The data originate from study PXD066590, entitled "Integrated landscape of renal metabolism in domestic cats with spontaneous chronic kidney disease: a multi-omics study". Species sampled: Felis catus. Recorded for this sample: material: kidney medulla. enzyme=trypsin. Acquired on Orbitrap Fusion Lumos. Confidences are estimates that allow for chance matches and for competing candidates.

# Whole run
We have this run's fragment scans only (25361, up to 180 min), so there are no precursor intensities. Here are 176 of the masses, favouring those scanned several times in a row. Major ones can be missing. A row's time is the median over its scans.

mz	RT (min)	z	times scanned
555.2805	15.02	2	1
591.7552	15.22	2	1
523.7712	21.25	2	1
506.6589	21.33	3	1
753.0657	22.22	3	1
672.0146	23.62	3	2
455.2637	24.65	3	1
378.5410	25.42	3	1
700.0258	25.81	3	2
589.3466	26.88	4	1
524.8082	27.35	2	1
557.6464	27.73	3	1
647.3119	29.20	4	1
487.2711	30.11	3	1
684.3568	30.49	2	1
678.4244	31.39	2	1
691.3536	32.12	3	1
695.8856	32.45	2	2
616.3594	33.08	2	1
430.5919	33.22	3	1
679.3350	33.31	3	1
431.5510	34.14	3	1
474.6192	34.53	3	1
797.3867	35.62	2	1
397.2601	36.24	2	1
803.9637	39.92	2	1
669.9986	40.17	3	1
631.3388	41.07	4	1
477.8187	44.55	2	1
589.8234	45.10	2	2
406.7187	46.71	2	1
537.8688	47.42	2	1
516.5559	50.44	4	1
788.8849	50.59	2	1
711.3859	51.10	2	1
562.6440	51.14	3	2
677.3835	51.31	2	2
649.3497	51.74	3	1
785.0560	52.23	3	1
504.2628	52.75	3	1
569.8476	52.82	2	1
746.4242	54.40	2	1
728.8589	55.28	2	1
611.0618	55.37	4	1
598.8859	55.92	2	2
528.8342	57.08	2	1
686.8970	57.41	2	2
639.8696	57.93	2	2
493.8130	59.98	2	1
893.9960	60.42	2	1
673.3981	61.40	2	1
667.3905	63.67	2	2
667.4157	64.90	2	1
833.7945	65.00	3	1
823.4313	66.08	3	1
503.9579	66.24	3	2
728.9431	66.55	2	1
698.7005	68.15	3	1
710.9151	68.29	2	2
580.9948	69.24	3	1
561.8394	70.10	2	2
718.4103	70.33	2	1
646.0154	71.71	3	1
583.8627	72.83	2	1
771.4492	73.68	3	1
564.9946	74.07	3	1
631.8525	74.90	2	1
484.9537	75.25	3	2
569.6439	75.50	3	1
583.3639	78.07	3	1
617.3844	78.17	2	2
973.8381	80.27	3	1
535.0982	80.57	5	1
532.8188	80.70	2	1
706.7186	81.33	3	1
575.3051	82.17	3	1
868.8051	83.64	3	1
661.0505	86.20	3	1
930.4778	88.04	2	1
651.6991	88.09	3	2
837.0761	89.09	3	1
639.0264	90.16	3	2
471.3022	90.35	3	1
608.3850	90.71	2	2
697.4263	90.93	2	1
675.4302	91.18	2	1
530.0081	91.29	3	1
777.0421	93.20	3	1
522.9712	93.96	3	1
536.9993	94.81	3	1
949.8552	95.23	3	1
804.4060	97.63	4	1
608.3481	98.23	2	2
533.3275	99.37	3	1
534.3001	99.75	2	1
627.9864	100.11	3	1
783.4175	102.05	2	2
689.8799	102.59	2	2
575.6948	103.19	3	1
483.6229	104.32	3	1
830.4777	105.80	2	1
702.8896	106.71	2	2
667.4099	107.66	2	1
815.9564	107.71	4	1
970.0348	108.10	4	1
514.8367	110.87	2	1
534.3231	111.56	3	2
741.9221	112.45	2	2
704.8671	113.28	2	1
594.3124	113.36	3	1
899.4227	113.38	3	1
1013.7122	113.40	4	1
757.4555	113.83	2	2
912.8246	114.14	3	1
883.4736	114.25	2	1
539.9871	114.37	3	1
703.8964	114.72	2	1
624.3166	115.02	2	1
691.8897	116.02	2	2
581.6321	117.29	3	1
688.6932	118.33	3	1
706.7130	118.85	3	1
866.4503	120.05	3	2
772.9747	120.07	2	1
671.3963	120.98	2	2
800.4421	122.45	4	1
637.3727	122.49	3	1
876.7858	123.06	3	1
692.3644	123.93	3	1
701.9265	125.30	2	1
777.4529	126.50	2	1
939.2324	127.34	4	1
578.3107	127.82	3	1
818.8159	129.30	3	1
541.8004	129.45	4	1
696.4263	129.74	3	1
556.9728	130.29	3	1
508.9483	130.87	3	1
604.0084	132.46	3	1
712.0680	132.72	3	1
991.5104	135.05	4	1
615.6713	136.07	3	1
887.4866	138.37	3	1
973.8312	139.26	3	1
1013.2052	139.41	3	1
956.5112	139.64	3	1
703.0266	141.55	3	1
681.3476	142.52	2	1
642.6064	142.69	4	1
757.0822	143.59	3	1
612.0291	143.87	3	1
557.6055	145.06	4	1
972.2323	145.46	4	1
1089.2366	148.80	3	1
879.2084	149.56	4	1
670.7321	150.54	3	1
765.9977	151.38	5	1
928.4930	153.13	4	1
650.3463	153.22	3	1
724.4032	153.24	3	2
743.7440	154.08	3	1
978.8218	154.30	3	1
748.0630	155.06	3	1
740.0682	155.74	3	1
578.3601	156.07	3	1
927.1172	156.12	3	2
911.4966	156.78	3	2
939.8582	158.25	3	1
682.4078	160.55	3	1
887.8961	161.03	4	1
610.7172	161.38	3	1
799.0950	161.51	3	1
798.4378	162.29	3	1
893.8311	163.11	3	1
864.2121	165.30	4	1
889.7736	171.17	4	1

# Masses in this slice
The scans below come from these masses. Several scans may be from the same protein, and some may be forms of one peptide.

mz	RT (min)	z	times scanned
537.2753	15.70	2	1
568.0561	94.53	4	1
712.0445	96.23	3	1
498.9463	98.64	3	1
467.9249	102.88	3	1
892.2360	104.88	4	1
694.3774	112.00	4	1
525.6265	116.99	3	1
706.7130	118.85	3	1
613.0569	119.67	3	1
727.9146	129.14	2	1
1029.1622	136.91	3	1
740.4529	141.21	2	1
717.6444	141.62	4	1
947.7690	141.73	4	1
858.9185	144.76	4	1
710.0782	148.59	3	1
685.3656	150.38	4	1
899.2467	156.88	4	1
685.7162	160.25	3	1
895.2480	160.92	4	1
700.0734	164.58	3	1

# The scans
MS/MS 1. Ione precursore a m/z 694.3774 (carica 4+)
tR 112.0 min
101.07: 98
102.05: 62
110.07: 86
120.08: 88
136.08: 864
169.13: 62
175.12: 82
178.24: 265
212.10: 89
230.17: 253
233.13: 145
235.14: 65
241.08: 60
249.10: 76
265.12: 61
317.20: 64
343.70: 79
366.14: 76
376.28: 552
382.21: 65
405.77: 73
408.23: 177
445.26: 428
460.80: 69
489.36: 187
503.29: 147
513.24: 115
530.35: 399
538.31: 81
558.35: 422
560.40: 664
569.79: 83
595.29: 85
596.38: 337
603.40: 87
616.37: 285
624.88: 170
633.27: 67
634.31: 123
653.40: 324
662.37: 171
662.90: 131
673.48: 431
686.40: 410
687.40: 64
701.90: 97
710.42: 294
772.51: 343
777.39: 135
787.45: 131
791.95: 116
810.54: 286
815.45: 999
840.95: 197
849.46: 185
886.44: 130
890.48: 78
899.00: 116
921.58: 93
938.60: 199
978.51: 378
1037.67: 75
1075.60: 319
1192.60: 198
Putative peptide: (tmt)-SQIQEYVDYNGGPGVQHIALK(tmt), 99%
Protein: 4-hydroxyphenylpyruvate dioxygenase (HPD, A0ABI7Z1G3)
Fragment assignments: 376.28 is y1 | 489.36 is y2 | 560.40 is y3 | 673.48 is y4 | 810.54 is y5 | 405.77 is y5++ | 938.60 is y6 | 1037.67 is y7 | 596.38 is y9++ | 624.88 is y10++ | 653.40 is y11++ | 710.42 is y12++ | 791.95 is y13++ | 849.46 is y14++ | 899.00 is y15++ | 317.20 is b1 | 445.26 is b2 | 558.35 is b3 | 686.40 is b4 | 815.45 is b5 | 978.51 is b6 | 1192.60 is b8 | 921.58 is y6-NH3 | 616.37 is y10-NH3++ | 701.90 is y12-NH3++ | 840.95 is y14-NH3++ | 890.48 is y15-NH3++ | 530.35 is a3 | 787.45 is a5 | 212.10 is internal GGP | 382.21 is internal PGVQ | 101.07 is imm Q | 102.05 is imm E | 110.07 is imm H | 136.08 is imm Y | 230.17 is tag ion

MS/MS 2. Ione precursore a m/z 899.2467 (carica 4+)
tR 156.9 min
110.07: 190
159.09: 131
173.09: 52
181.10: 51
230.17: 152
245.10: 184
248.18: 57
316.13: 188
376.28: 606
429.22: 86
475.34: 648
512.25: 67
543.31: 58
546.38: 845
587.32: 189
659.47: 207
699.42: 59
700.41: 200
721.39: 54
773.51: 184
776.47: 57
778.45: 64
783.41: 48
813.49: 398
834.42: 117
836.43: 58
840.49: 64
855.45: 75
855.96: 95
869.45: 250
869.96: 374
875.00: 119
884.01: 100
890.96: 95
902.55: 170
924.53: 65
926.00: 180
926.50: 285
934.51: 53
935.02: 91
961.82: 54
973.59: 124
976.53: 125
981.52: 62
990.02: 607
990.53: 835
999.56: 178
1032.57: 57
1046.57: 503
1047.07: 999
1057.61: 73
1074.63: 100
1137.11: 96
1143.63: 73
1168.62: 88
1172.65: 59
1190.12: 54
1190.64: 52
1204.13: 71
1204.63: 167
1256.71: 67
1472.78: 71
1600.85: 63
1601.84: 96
Putative peptide: (tmt)-LEDILWSGLTDQHIQLPM(ox)AITAENLAVK(tmt), 99%
Protein: Acetyl-CoA acyltransferase 2 (ACAA2, A0ABI7Y556)
Fragment assignments: 376.28 is y1 | 475.34 is y2 | 546.38 is y3 | 659.47 is y4 | 773.51 is y5 | 902.55 is y6 | 973.59 is y7 | 1074.63 is y8 | 587.32 is b3 | 700.41 is b4 | 813.49 is b5 | 999.56 is b6 | 1143.63 is b8 | 1256.71 is b9 | 1472.78 is b11 | 1600.85 is b12 | 869.45 is b13++ | 926.00 is b14++ | 990.02 is b15++ | 1046.57 is b16++ | 1168.62 is b18++ | 1204.13 is b19++ | 1057.61 is y8-NH3 | 981.52 is b15-NH3++ | 173.09 is internal TA | 245.10 is internal PM(ox) | 316.13 is internal PM(ox)A | 429.22 is internal LPM(ox)A | 110.07 is imm H | 159.09 is imm W | 230.17 is tag ion | 869.96 is b13++ 13C | 926.50 is b14++ 13C | 990.53 is b15++ 13C | 1047.07 is b16++ 13C | 1204.63 is b19++ 13C

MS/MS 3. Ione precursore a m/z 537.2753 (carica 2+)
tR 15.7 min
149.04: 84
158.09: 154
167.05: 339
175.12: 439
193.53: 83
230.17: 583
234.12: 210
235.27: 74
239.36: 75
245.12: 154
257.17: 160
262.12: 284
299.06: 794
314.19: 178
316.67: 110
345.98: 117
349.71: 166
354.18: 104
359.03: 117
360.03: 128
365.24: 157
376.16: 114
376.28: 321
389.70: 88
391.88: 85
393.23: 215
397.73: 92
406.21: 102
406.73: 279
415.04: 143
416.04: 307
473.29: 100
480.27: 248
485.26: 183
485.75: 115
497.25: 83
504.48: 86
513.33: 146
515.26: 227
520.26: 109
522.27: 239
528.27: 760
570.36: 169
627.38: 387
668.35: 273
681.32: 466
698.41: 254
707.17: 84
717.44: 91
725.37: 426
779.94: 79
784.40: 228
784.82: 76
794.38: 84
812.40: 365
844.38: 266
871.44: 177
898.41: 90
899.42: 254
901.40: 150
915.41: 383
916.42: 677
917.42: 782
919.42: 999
Putative peptide: (tmt)-YSTSGSSR, 98%
Protein: MICOS complex subunit MIC60 (IMMT, A0ABI7VZU1)
Fragment assignments: 175.12 is y1 | 406.21 is y4 | 681.32 is y7 | 393.23 is b1 | 480.27 is b2 | 668.35 is b4 | 725.37 is b5 | 812.40 is b6 | 899.42 is b7 | 158.09 is y1-NH3 | 245.12 is y2-NH3 | 794.38 is b6-H2O | 365.24 is a1 | 784.40 is a6 | 871.44 is a7 | 528.27 is p-H2O++ | 230.17 is tag ion

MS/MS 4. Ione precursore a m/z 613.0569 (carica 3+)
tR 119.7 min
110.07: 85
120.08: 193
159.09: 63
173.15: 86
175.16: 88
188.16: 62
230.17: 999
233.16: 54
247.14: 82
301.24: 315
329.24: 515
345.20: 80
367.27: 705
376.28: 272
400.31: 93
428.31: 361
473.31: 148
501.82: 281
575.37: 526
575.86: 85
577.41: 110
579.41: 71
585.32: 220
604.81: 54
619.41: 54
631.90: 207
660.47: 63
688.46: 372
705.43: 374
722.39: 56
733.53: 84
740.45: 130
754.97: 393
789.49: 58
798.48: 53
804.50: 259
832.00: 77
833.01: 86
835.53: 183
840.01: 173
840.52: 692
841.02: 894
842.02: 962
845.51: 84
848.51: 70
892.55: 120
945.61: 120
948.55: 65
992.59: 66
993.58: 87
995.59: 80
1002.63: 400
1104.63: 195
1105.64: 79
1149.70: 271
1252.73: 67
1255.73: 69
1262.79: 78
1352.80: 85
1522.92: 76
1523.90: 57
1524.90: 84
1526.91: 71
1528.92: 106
Putative peptide: (tmt)-VVFIFGPDK(tmt)K(tmt), 99%
Protein: Peroxiredoxin-6 (PRDX6, A0ABI7WDJ7)
Fragment assignments: 376.28 is y1 | 733.53 is y2 | 367.27 is y2++ | 945.61 is y4 | 473.31 is y4++ | 1002.63 is y5 | 501.82 is y5++ | 1149.70 is y6 | 1262.79 is y7 | 631.90 is y7++ | 705.43 is y8++ | 754.97 is y9++ | 329.24 is b1 | 428.31 is b2 | 575.37 is b3 | 688.46 is b4 | 835.53 is b5 | 892.55 is b6 | 1104.63 is b8 | 301.24 is a1 | 400.31 is a2 | 660.47 is a4 | 247.14 is internal VF | 120.08 is imm F | 230.17 is tag ion

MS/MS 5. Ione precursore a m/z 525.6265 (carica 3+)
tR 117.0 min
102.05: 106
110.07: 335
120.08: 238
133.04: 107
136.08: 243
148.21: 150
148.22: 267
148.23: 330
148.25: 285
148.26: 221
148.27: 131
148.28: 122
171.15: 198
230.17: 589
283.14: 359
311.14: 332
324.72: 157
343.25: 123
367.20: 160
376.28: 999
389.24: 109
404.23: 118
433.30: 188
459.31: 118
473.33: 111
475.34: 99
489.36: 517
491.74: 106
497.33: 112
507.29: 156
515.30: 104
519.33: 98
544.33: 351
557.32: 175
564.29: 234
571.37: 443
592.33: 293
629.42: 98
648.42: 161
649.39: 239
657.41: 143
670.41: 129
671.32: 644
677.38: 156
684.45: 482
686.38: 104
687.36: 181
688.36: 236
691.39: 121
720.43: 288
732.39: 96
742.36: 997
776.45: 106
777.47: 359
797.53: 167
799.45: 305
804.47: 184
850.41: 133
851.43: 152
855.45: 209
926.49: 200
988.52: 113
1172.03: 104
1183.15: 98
Putative peptide: (tmt)-YYDAIAC(cam)LK(tmt), 99%
Protein: peptidylprolyl isomerase (AIP, A0ABI7YWV5)
Fragment assignments: 376.28 is y1 | 489.36 is y2 | 649.39 is y3 | 720.43 is y4 | 671.32 is b3 | 742.36 is b4 | 855.45 is b5 | 926.49 is b6 | 133.04 is imm C(cam) | 136.08 is imm Y | 230.17 is tag ion

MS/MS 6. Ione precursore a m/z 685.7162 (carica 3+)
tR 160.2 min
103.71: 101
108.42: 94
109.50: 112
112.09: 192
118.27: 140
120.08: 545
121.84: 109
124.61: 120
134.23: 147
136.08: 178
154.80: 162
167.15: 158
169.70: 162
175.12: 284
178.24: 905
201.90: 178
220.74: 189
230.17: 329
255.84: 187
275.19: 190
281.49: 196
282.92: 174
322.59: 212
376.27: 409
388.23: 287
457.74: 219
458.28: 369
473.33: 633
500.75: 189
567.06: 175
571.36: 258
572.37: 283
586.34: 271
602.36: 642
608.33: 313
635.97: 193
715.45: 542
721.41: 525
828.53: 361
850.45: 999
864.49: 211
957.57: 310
Putative peptide: (tmt)-FGSSLEFTELLTLVNR, 99%
Protein: Caspase-6 (CASP6, A0ABI7Y3V9)
Fragment assignments: 175.12 is y1 | 388.23 is y3 | 602.36 is y5 | 715.45 is y6 | 828.53 is y7 | 957.57 is y8 | 608.33 is b4 | 721.41 is b5 | 850.45 is b6 | 112.09 is imm R-NH3 | 120.08 is imm F | 230.17 is tag ion

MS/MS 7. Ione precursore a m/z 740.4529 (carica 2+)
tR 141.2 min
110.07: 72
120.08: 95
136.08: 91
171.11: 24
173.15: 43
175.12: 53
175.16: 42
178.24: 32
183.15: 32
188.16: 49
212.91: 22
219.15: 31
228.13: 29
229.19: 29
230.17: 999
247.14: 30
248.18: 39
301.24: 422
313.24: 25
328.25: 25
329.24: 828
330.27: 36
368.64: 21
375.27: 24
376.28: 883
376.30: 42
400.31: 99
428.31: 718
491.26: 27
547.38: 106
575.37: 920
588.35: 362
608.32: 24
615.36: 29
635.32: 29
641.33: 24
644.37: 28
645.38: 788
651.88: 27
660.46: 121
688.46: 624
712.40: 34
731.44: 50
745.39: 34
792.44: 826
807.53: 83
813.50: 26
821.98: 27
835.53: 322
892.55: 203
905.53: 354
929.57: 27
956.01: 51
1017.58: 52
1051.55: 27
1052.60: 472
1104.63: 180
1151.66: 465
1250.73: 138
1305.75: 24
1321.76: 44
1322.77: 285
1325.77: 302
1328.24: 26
Against scan 4, this peptide measures about 357.26 Da lighter. Shared peaks include scan 4's b1, b2, b3, b4, b5, b6, b8 and y1. Shifted by that mass: scan 4's y4 to 588.35 (y3 here), y5 to 645.38 (y4 here), y6 to 792.44 (y5 here), y7 to 905.53 (y6 here).
Putative peptide: (tmt)-VVFIFGPDK(tmt), 99%
Protein: Peroxiredoxin-6 (PRDX6, A0ABI7WDJ7)
Fragment assignments: 376.28 is y1 | 588.35 is y3 | 645.38 is y4 | 792.44 is y5 | 905.53 is y6 | 1052.60 is y7 | 1151.66 is y8 | 329.24 is b1 | 428.31 is b2 | 575.37 is b3 | 688.46 is b4 | 835.53 is b5 | 892.55 is b6 | 1104.63 is b8 | 301.24 is a1 | 400.31 is a2 | 547.38 is a3 | 660.46 is a4 | 807.53 is a5 | 731.44 is p-H2O++ | 219.15 is internal VF-CO | 247.14 is internal VF | 120.08 is imm F | 230.17 is tag ion

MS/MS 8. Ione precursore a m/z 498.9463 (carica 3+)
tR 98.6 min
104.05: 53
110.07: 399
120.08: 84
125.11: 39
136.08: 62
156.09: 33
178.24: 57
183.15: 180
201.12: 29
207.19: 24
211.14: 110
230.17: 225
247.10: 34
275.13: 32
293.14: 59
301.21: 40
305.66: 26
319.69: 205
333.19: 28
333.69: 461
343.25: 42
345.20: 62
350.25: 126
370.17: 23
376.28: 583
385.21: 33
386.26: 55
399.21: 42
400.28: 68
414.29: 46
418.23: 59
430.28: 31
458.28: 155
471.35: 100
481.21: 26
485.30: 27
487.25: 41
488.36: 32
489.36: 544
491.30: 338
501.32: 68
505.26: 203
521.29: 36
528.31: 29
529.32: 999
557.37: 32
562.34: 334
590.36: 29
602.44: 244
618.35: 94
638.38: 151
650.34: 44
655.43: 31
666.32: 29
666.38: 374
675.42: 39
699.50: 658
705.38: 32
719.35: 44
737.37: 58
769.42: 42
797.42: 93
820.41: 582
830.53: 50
Putative peptide: (tmt)-GMSISDLADK(tmt), 99%
Protein: MICOS complex subunit MIC60 (IMMT, A0ABI7VZU1)
Fragment assignments: 376.28 is y1 | 491.30 is y2 | 562.34 is y3 | 675.42 is y4 | 418.23 is b2 | 505.26 is b3 | 618.35 is b4 | 705.38 is b5 | 820.41 is b6 | 487.25 is b3-H2O | 590.36 is a4 | 104.05 is imm M | 230.17 is tag ion
Probable co-eluting peptide: (tmt)-DLAHMPLLK(tmt) (3+), giving 458.28 is b2 | 489.36 is y2 | 529.32 is b3 | 602.44 is y3 | 666.38 is b4 | 699.50 is y4 | 797.42 is b5 | 830.53 is y5

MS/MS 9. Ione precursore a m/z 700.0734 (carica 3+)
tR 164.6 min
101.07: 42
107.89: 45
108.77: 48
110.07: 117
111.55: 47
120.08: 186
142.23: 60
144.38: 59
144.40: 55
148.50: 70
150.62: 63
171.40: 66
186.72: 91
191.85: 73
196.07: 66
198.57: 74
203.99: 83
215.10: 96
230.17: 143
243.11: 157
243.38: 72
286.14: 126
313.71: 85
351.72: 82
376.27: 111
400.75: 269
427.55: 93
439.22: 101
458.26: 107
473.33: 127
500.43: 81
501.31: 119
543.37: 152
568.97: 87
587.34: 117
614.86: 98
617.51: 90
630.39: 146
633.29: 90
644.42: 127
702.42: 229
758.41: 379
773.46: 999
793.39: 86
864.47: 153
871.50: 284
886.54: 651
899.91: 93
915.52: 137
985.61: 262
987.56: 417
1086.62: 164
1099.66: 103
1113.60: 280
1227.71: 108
Putative peptide: (tmt)-LSITELVNQLQEIAAAR, 99%
Protein: Cyclin G associated kinase (GAK, A0ABI7VUM1)
Fragment assignments: 501.31 is y5 | 758.41 is y7 | 871.50 is y8 | 1113.60 is y10 | 543.37 is b3 | 644.42 is b4 | 773.46 is b5 | 886.54 is b6 | 985.61 is b7 | 1099.66 is b8 | 1227.71 is b9 | 243.11 is internal NQ | 101.07 is imm Q | 230.17 is tag ion

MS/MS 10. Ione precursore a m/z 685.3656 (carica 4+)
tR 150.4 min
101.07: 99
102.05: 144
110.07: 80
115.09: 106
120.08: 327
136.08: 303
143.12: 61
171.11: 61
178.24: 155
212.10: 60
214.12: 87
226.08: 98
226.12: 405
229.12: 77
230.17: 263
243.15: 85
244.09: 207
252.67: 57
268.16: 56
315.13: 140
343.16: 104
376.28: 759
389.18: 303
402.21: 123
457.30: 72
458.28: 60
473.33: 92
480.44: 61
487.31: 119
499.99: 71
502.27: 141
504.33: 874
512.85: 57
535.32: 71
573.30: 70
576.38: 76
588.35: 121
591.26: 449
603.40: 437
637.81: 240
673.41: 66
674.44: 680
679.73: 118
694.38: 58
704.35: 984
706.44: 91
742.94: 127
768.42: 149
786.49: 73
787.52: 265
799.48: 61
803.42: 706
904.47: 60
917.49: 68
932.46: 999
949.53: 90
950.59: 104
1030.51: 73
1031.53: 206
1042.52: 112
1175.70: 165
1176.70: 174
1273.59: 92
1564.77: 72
Putative peptide: (tmt)-DMDLVEVNEAFAPQYLAVQK(tmt), 99%
Protein: Acetyl-CoA acyltransferase 2 (ACAA2, A0ABI7Y556)
Fragment assignments: 376.28 is y1 | 504.33 is y2 | 252.67 is y2++ | 603.40 is y3 | 674.44 is y4 | 787.52 is y5 | 950.59 is y6 | 1175.70 is y8 | 588.35 is y8++ | 591.26 is b3 | 704.35 is b4 | 803.42 is b5 | 932.46 is b6 | 1031.53 is b7 | 487.31 is y2-NH3 | 904.47 is a6 | 143.12 is internal AV-CO | 171.11 is internal AV | 214.12 is internal VN | 226.08 is internal NE-H2O | 226.12 is internal PQ | 229.12 is internal DL | 244.09 is internal NE | 315.13 is internal NEA | 343.16 is internal EVN | 389.18 is internal PQY | 502.27 is internal PQYL | 573.30 is internal PQYLA | 101.07 is imm Q | 102.05 is imm E | 120.08 is imm F | 136.08 is imm Y | 230.17 is tag ion | 1176.70 is y8 13C

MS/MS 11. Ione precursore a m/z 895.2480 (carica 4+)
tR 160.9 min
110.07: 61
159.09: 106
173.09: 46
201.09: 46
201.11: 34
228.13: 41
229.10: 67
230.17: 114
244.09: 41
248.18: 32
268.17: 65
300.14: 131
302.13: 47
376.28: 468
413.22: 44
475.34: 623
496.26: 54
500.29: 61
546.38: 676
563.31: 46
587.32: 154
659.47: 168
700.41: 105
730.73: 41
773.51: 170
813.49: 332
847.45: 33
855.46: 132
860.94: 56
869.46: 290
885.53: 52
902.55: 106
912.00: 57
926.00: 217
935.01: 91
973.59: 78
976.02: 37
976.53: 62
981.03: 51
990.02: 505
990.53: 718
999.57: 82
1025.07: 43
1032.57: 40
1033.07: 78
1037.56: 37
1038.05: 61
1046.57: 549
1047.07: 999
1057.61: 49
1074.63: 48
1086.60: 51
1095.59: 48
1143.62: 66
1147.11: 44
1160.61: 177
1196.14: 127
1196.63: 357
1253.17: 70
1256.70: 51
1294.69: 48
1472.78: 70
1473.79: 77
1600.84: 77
Relative to scan 2, the neutral mass is about 15.99 Da lighter. The peaks in common include scan 2's y1, y2, y3, y4, y5, y6, y7 and y8. Shifted by that mass, divided by the ion's charge: scan 2's b18++ to 1160.61, b19++ to 1196.14.
Putative peptide: (tmt)-LEDILWSGLTDQHIQLPMAITAENLAVK(tmt), 99%
Protein: Acetyl-CoA acyltransferase 2 (ACAA2, A0ABI7Y556)
Fragment assignments: 376.28 is y1 | 475.34 is y2 | 546.38 is y3 | 659.47 is y4 | 773.51 is y5 | 902.55 is y6 | 973.59 is y7 | 1074.63 is y8 | 587.32 is b3 | 700.41 is b4 | 813.49 is b5 | 999.57 is b6 | 1086.60 is b7 | 1143.62 is b8 | 1256.70 is b9 | 1472.78 is b11 | 1600.84 is b12 | 869.46 is b13++ | 926.00 is b14++ | 990.02 is b15++ | 1046.57 is b16++ | 1160.61 is b18++ | 1196.14 is b19++ | 885.53 is y6-NH3 | 1057.61 is y8-NH3 | 860.94 is b13-NH3++ | 981.03 is b15-H2O++ | 1037.56 is b16-H2O++ | 1038.05 is b16-NH3++ | 1294.69 is b21-NH3++ | 173.09 is internal TA | 201.09 is internal AE | 201.11 is internal PM-CO | 228.13 is internal NL | 229.10 is internal PM | 244.09 is internal DQ | 300.14 is internal PMA | 302.13 is internal TAE | 413.22 is internal LPMA | 110.07 is imm H | 159.09 is imm W | 230.17 is tag ion | 990.53 is b15++ 13C | 1047.07 is b16++ 13C | 1196.63 is b19++ 13C | 1473.79 is b11 13C

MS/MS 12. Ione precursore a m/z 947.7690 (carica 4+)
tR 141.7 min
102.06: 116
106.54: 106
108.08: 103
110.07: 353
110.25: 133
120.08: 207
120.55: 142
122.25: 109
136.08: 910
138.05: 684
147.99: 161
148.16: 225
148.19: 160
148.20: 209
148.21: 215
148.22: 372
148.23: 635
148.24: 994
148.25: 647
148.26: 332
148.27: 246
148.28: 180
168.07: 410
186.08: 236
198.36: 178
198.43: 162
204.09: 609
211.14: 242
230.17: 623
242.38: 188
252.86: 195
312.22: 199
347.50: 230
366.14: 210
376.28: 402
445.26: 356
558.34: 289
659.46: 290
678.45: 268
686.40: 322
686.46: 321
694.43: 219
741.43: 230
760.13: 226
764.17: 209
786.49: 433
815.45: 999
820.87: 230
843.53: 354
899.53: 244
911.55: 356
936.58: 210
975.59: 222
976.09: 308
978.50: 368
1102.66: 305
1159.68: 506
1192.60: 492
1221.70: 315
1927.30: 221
Putative peptide: (tmt)-SQIQEYVDYN(deam)GGPGVQHIALK(tmt)TQDIITAIR isolated at M+1, 45%; or (tmt)-SQIQEYVDYNGGPGVQ(deam)HIALK(tmt)TQDIITAIR isolated at M+1, 30%; or (tmt)-SQIQEYVDYNGGPGVQHIALK(tmt)TQDIITAIR isolated at M+2, 15%
Protein: 4-hydroxyphenylpyruvate dioxygenase (HPD, A0ABI7Z1G3)
Fragment assignments, taking the likeliest candidate: 686.46 is y6 | 694.43 is y10++ | 786.49 is y12++ | 911.55 is y14++ | 975.59 is y15++ | 445.26 is b2 | 558.34 is b3 | 686.40 is b4 | 815.45 is b5 | 978.50 is b6 | 1192.60 is b8 | 110.07 is imm H | 136.08 is imm Y | 230.17 is tag ion | 976.09 is y15++ 13C

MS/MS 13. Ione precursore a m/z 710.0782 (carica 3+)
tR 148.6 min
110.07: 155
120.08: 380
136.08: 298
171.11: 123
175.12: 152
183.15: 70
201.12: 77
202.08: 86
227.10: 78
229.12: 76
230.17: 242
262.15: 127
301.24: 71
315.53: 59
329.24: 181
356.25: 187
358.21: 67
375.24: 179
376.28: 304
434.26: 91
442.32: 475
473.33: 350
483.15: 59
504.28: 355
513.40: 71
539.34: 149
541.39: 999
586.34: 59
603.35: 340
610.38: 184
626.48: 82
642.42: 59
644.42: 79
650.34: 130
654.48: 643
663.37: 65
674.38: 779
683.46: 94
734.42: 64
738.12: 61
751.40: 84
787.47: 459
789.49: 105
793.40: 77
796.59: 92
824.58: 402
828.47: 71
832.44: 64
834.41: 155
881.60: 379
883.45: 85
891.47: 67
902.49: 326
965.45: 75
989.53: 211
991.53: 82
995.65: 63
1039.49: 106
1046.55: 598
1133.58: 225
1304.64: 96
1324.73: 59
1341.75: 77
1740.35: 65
Putative peptide: (tmt)-VLVIGLGNSGSDIAVELSR, 99%
Protein: Flavin-containing monooxygenase (LOC101086441, A0ABI7WA93)
Fragment assignments: 175.12 is y1 | 262.15 is y2 | 375.24 is y3 | 504.28 is y4 | 603.35 is y5 | 674.38 is y6 | 787.47 is y7 | 902.49 is y8 | 989.53 is y9 | 1046.55 is y10 | 1133.58 is y11 | 1304.64 is y13 | 329.24 is b1 | 442.32 is b2 | 541.39 is b3 | 654.48 is b4 | 824.58 is b6 | 881.60 is b7 | 995.65 is b8 | 1341.75 is b12 | 358.21 is y3-NH3 | 1324.73 is b12-NH3 | 301.24 is a1 | 513.40 is a3 | 626.48 is a4 | 796.59 is a6 | 171.11 is internal IG | 201.12 is internal LS | 202.08 is internal NS | 229.12 is internal DI | 230.17 is tag ion

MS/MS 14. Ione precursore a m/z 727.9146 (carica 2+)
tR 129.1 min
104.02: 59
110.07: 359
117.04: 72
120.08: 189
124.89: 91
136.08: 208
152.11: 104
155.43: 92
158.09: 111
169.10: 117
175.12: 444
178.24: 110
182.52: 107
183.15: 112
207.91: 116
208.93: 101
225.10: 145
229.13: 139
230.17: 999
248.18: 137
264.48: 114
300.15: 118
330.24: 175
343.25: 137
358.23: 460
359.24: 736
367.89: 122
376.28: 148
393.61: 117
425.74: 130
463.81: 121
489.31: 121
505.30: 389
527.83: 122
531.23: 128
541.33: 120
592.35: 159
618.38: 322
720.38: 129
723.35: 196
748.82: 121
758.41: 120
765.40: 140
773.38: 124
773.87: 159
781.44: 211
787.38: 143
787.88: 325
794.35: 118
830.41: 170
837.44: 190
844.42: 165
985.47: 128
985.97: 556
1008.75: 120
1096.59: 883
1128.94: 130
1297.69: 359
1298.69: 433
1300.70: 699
Putative peptide: (tmt)-QFIYSLDLAR, 99%
Protein: GDP-L-fucose synthase (GFUS, A0ABI7VUK0)
Fragment assignments: 175.12 is y1 | 359.24 is y3 | 837.44 is y7 | 358.23 is b1 | 505.30 is b2 | 618.38 is b3 | 781.44 is b4 | 1096.59 is b7 | 158.09 is y1-NH3 | 229.13 is y2-NH3 | 330.24 is a1 | 300.15 is internal DLA | 120.08 is imm F | 136.08 is imm Y | 230.17 is tag ion

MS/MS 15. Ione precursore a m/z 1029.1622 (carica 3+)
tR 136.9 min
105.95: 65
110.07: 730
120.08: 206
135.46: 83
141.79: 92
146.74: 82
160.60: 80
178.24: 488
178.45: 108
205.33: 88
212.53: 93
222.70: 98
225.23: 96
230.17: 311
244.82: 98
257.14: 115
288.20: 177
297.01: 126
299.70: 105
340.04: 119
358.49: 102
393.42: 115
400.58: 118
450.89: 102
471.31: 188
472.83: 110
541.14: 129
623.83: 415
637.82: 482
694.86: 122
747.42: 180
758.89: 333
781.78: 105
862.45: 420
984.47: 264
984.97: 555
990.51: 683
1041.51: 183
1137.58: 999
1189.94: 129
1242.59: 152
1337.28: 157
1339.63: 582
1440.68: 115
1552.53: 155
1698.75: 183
Putative peptide: (tmt)-LQFEDQFHIEETPSC(cam)TSNYLELR, 99%
Protein: Cubilin (CUBN, A0ABI7YTC7)
Fragment assignments: 288.20 is y2 | 1242.59 is y10 | 1339.63 is y11 | 1440.68 is y12 | 471.31 is b2 | 747.42 is b4 | 862.45 is b5 | 990.51 is b6 | 1137.58 is b7 | 637.82 is b8++ | 758.89 is b10++ | 110.07 is imm H | 120.08 is imm F | 230.17 is tag ion

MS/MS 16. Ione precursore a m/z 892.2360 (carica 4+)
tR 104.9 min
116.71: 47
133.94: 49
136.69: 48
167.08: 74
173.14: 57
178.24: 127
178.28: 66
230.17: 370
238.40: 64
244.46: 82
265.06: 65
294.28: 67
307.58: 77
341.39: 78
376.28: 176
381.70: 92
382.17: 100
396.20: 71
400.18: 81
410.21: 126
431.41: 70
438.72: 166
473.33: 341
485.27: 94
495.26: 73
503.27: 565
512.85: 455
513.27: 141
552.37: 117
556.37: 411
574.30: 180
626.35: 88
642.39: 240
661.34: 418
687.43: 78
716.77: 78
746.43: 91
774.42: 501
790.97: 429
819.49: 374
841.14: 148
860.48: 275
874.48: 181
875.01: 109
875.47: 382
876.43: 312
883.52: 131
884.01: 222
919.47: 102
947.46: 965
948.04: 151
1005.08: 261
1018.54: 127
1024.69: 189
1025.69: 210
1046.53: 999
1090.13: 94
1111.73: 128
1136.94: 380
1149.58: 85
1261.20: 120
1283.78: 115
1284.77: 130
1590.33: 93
Putative peptide: (tmt)-AESSTGGGAVPSSAGILEQGPSLGDSPPK(tmt)PK(tmt), 90%
Protein: Rho GTPase activating protein 17 (ARHGAP17, A0ABI7YBR3)
Fragment assignments: 376.28 is y1 | 473.33 is y2 | 1024.69 is y5 | 512.85 is y5++ | 1111.73 is y6 | 556.37 is y6++ | 1283.78 is y8 | 642.39 is y8++ | 790.97 is y11++ | 819.49 is y12++ | 883.52 is y13++ | 948.04 is y14++ | 876.43 is b8 | 947.46 is b9 | 1046.53 is b10 | 875.01 is y13-NH3++ | 919.47 is a9 | 1018.54 is a10 | 400.18 is internal PSSAG | 513.27 is internal PSSAGI | 552.37 is internal PPK(tmt) | 230.17 is tag ion | 1025.69 is y5 13C | 1284.77 is y8 13C

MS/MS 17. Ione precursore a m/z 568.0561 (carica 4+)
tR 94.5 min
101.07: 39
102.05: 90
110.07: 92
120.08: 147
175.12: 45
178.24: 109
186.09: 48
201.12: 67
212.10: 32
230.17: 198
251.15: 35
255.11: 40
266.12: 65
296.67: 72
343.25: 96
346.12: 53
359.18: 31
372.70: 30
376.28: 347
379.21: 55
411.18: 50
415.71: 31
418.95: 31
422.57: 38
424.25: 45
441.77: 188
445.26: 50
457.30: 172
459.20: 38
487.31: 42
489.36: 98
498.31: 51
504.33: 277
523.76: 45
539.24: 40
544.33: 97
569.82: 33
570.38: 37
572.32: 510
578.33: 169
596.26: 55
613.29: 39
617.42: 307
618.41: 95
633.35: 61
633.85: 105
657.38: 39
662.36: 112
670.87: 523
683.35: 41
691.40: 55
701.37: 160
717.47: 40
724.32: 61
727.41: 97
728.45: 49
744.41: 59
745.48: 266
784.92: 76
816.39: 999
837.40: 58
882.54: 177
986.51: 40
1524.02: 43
Putative peptide: (tmt)-LNDEDLGQC(cam)LHQIQK(tmt), 99%
Protein: Cubilin (CUBN, A0ABI7YTC7)
Fragment assignments: 376.28 is y1 | 504.33 is y2 | 617.42 is y3 | 745.48 is y4 | 882.54 is y5 | 441.77 is y5++ | 498.31 is y6++ | 578.33 is y7++ | 670.87 is y9++ | 727.41 is y10++ | 784.92 is y11++ | 343.25 is b1 | 457.30 is b2 | 572.32 is b3 | 701.37 is b4 | 816.39 is b5 | 986.51 is b7 | 487.31 is y2-NH3 | 728.45 is y4-NH3 | 569.82 is y7-NH3++ | 633.85 is y8-NH3++ | 662.36 is y9-NH3++ | 683.35 is b4-H2O | 544.33 is a3 | 186.09 is internal GQ | 251.15 is internal LH | 266.12 is internal HQ | 346.12 is internal GQC(cam) | 379.21 is internal LHQ | 411.18 is internal C(cam)LH | 459.20 is internal LGQC(cam) | 539.24 is internal QC(cam)LH | 101.07 is imm Q | 102.05 is imm E | 110.07 is imm H | 230.17 is tag ion

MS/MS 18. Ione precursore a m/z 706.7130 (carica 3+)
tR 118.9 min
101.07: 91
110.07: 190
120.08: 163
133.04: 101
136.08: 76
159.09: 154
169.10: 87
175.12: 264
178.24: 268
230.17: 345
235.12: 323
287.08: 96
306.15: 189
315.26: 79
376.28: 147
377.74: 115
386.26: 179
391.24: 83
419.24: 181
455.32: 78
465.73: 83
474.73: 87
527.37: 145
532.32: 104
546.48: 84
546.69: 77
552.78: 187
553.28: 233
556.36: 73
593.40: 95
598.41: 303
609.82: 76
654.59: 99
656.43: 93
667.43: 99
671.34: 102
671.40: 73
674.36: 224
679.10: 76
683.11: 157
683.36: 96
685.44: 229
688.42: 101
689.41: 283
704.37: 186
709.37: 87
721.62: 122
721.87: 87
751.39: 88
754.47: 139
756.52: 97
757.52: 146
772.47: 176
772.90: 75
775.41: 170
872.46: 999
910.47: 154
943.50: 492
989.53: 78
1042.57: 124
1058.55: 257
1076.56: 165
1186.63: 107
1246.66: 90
Putative peptide: (tmt)-ALLASSC(cam)GSVAPASIMTPR, 99%
Protein: Cubilin (CUBN, A0ABI7YTC7)
Fragment assignments: 175.12 is y1 | 704.37 is y6 | 775.41 is y7 | 872.46 is y8 | 943.50 is y9 | 1042.57 is y10 | 1186.63 is y12 | 527.37 is b3 | 598.41 is b4 | 685.44 is b5 | 772.47 is b6 | 989.53 is b8 | 1076.56 is b9 | 1246.66 is b11 | 667.43 is b5-H2O | 754.47 is b6-H2O | 1058.55 is b9-H2O | 133.04 is imm C(cam) | 230.17 is tag ion

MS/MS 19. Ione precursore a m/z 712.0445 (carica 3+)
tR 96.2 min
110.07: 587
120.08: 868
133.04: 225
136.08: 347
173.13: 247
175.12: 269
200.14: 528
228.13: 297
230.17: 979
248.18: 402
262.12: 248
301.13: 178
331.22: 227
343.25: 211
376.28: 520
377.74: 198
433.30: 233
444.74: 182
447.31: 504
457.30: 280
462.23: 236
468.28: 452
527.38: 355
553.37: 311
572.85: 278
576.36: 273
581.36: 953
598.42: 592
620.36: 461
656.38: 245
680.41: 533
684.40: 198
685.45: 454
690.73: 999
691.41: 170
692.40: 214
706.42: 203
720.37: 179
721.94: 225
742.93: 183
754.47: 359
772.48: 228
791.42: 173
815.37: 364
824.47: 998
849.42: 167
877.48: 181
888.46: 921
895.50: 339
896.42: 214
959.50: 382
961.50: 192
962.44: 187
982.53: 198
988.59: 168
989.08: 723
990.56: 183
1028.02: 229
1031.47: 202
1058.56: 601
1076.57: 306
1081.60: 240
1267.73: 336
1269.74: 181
Relative to scan 18, the neutral mass is about 15.99 Da heavier. Recurring here: scan 18's b3, b4, b5, b6, b9 and y1. Moved by the same mass: scan 18's y6 to 720.37, y8 to 888.46, y9 to 959.50.
Putative peptide: (tmt)-ALLASSC(cam)GSVAPASIM(ox)TPR, 99%
Protein: Cubilin (CUBN, A0ABI7YTC7)
Fragment assignments: 175.12 is y1 | 720.37 is y6 | 888.46 is y8 | 444.74 is y8++ | 959.50 is y9 | 527.38 is b3 | 598.42 is b4 | 685.45 is b5 | 772.48 is b6 | 1076.57 is b9 | 656.38 is y6-CH4SO | 824.47 is y8-CH4SO | 895.50 is y9-CH4SO | 1081.60 is y11-CH4SO | 754.47 is b6-H2O | 133.04 is imm C(cam) | 230.17 is tag ion

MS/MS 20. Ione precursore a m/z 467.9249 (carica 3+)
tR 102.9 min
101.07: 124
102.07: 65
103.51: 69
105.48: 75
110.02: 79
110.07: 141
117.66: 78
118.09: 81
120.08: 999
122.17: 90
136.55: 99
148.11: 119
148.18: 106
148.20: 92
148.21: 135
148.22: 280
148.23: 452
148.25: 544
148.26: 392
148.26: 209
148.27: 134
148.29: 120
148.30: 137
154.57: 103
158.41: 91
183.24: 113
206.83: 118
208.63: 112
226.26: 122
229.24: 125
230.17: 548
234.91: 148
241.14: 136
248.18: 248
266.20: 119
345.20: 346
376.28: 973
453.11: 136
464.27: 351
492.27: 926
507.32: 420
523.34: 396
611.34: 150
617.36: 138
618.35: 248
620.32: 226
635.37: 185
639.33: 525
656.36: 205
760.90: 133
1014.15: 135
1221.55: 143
Putative peptide: (tmt)-DFFQQMK(tmt), 99%
Protein: Glyoxylate and hydroxypyruvate reductase (GRHPR, A0ABI7WNE2)
Fragment assignments: 376.28 is y1 | 507.32 is y2 | 635.37 is y3 | 345.20 is b1 | 492.27 is b2 | 639.33 is b3 | 617.36 is y3-H2O | 618.35 is y3-NH3 | 464.27 is a2 | 611.34 is a3 | 101.07 is imm Q | 120.08 is imm F | 230.17 is tag ion

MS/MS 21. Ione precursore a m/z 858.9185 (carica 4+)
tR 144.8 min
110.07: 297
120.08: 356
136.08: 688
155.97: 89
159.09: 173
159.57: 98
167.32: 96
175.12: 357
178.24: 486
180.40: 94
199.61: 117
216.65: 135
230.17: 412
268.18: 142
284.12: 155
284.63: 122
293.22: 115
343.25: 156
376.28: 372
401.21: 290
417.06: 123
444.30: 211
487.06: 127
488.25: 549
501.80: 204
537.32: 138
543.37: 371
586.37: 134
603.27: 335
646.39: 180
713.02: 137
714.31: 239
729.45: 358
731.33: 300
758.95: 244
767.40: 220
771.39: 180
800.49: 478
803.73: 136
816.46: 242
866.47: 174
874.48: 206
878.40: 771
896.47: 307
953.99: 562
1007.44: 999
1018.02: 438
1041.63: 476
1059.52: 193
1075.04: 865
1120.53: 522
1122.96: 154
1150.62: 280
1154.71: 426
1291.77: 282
Putative peptide: (tmt)-ITVWALQLHPQDC(cam)DQNYLEFQDSPER isolated at M+1, 99%
Protein: Cubilin (CUBN, A0ABI7YTC7)
Fragment assignments: 175.12 is y1 | 401.21 is y3 | 488.25 is y4 | 603.27 is y5 | 731.33 is y6 | 878.40 is y7 | 1007.44 is y8 | 1120.53 is y9 | 343.25 is b1 | 444.30 is b2 | 543.37 is b3 | 729.45 is b4 | 800.49 is b5 | 1041.63 is b7 | 1154.71 is b8 | 1291.77 is b9 | 646.39 is b9++ | 758.95 is b11++ | 816.46 is b12++ | 896.47 is b13++ | 953.99 is b14++ | 1018.02 is b15++ | 1075.04 is b16++ | 714.31 is y6-NH3 | 110.07 is imm H | 120.08 is imm F | 136.08 is imm Y | 159.09 is imm W | 230.17 is tag ion

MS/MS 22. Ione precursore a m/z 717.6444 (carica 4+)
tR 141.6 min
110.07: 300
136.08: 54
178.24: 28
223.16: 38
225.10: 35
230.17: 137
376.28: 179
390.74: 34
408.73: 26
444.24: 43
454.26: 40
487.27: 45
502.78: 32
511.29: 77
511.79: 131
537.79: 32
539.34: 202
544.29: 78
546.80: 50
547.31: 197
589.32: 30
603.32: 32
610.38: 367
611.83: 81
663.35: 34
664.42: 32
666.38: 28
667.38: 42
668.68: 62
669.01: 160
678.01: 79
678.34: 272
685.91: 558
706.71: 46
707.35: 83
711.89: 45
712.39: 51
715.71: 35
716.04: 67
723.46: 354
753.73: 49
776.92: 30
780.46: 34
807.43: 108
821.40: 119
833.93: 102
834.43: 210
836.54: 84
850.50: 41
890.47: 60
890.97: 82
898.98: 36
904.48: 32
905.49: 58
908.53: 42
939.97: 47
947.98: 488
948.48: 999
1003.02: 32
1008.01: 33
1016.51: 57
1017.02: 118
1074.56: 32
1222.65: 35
Putative peptide: (tmt)-EQGYNPFK(tmt)EDLDHLLAYK(tmt), 99%
Protein: Nudix hydrolase domain-containing protein (NUDT15, A0ABI7ZE40)
Fragment assignments: 376.28 is y1 | 539.34 is y2 | 610.38 is y3 | 723.46 is y4 | 836.54 is y5 | 487.27 is b2 | 544.29 is b3 | 707.35 is b4 | 821.40 is b5 | 711.89 is b8++ | 833.93 is b10++ | 890.47 is b11++ | 947.98 is b12++ | 1016.51 is b13++ | 678.01 is b13+++ | 715.71 is b14+++ | 1008.01 is b13-NH3++ | 110.07 is imm H | 136.08 is imm Y | 230.17 is tag ion | 712.39 is b8++ 13C | 716.04 is b14+++ 13C | 890.97 is b11++ 13C | 948.48 is b12++ 13C | 1017.02 is b13++ 13C

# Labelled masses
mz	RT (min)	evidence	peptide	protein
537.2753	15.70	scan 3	(tmt)-YSTSGSSR	IMMT
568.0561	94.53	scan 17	(tmt)-LNDEDLGQC(cam)LHQIQK(tmt)	CUBN
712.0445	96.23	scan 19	(tmt)-ALLASSC(cam)GSVAPASIM(ox)TPR	CUBN
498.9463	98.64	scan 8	(tmt)-GMSISDLADK(tmt)	IMMT
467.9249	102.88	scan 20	(tmt)-DFFQQMK(tmt)	GRHPR
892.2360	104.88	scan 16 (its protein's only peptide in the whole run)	(tmt)-AESSTGGGAVPSSAGILEQGPSLGDSPPK(tmt)PK(tmt)	ARHGAP17 (rests on one peptide)
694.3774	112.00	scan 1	(tmt)-SQIQEYVDYNGGPGVQHIALK(tmt)	HPD
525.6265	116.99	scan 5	(tmt)-YYDAIAC(cam)LK(tmt)	AIP
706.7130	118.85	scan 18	(tmt)-ALLASSC(cam)GSVAPASIMTPR	CUBN
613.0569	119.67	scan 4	(tmt)-VVFIFGPDK(tmt)K(tmt)	PRDX6
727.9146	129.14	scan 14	(tmt)-QFIYSLDLAR	GFUS
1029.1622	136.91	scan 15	(tmt)-LQFEDQFHIEETPSC(cam)TSNYLELR	CUBN
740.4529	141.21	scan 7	(tmt)-VVFIFGPDK(tmt)	PRDX6
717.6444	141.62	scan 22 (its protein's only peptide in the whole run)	(tmt)-EQGYNPFK(tmt)EDLDHLLAYK(tmt)	NUDT15 (rests on one peptide)
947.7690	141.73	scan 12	(tmt)-SQIQEYVDYN(deam)GGPGVQHIALK(tmt)TQDIITAIR isolated at M+1 (uncertain)	HPD
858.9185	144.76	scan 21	(tmt)-ITVWALQLHPQDC(cam)DQNYLEFQDSPER isolated at M+1	CUBN
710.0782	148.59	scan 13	(tmt)-VLVIGLGNSGSDIAVELSR	Flavin-containing monooxygenase (A0ABI7WA93)
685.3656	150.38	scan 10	(tmt)-DMDLVEVNEAFAPQYLAVQK(tmt)	ACAA2
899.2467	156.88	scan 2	(tmt)-LEDILWSGLTDQHIQLPM(ox)AITAENLAVK(tmt)	ACAA2
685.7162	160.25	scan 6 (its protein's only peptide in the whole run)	(tmt)-FGSSLEFTELLTLVNR	CASP6 (rests on one peptide)
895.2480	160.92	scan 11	(tmt)-LEDILWSGLTDQHIQLPMAITAENLAVK(tmt)	ACAA2
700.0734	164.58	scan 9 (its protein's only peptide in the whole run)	(tmt)-LSITELVNQLQEIAAAR	GAK (rests on one peptide)

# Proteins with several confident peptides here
- Scans 1 and 12: 2 peptides of 4-hydroxyphenylpyruvate dioxygenase (HPD, A0ABI7Z1G3). These scans cover residues 250-279 of its 393 residues.
- Scans 2, 10 and 11: 2 peptides of Acetyl-CoA acyltransferase 2 (ACAA2, A0ABI7Y556). These scans cover residues 144-171 and 313-332 of its 397 residues.
- Scans 3 and 8: 2 peptides of MICOS complex subunit MIC60 (IMMT, A0ABI7VZU1). These scans cover residues 33-40 and 385-394 of its 757 residues.
- Scans 4 and 7: 2 peptides of Peroxiredoxin-6 (PRDX6, A0ABI7WDJ7). These scans cover residues 133-142 of its 224 residues.
- Scans 15, 17, 18, 19 and 21: 4 peptides of Cubilin (CUBN, A0ABI7YTC7). These scans cover residues 70-84, 2258-2280, 2874-2892 and 3317-3342 of its 3620 residues.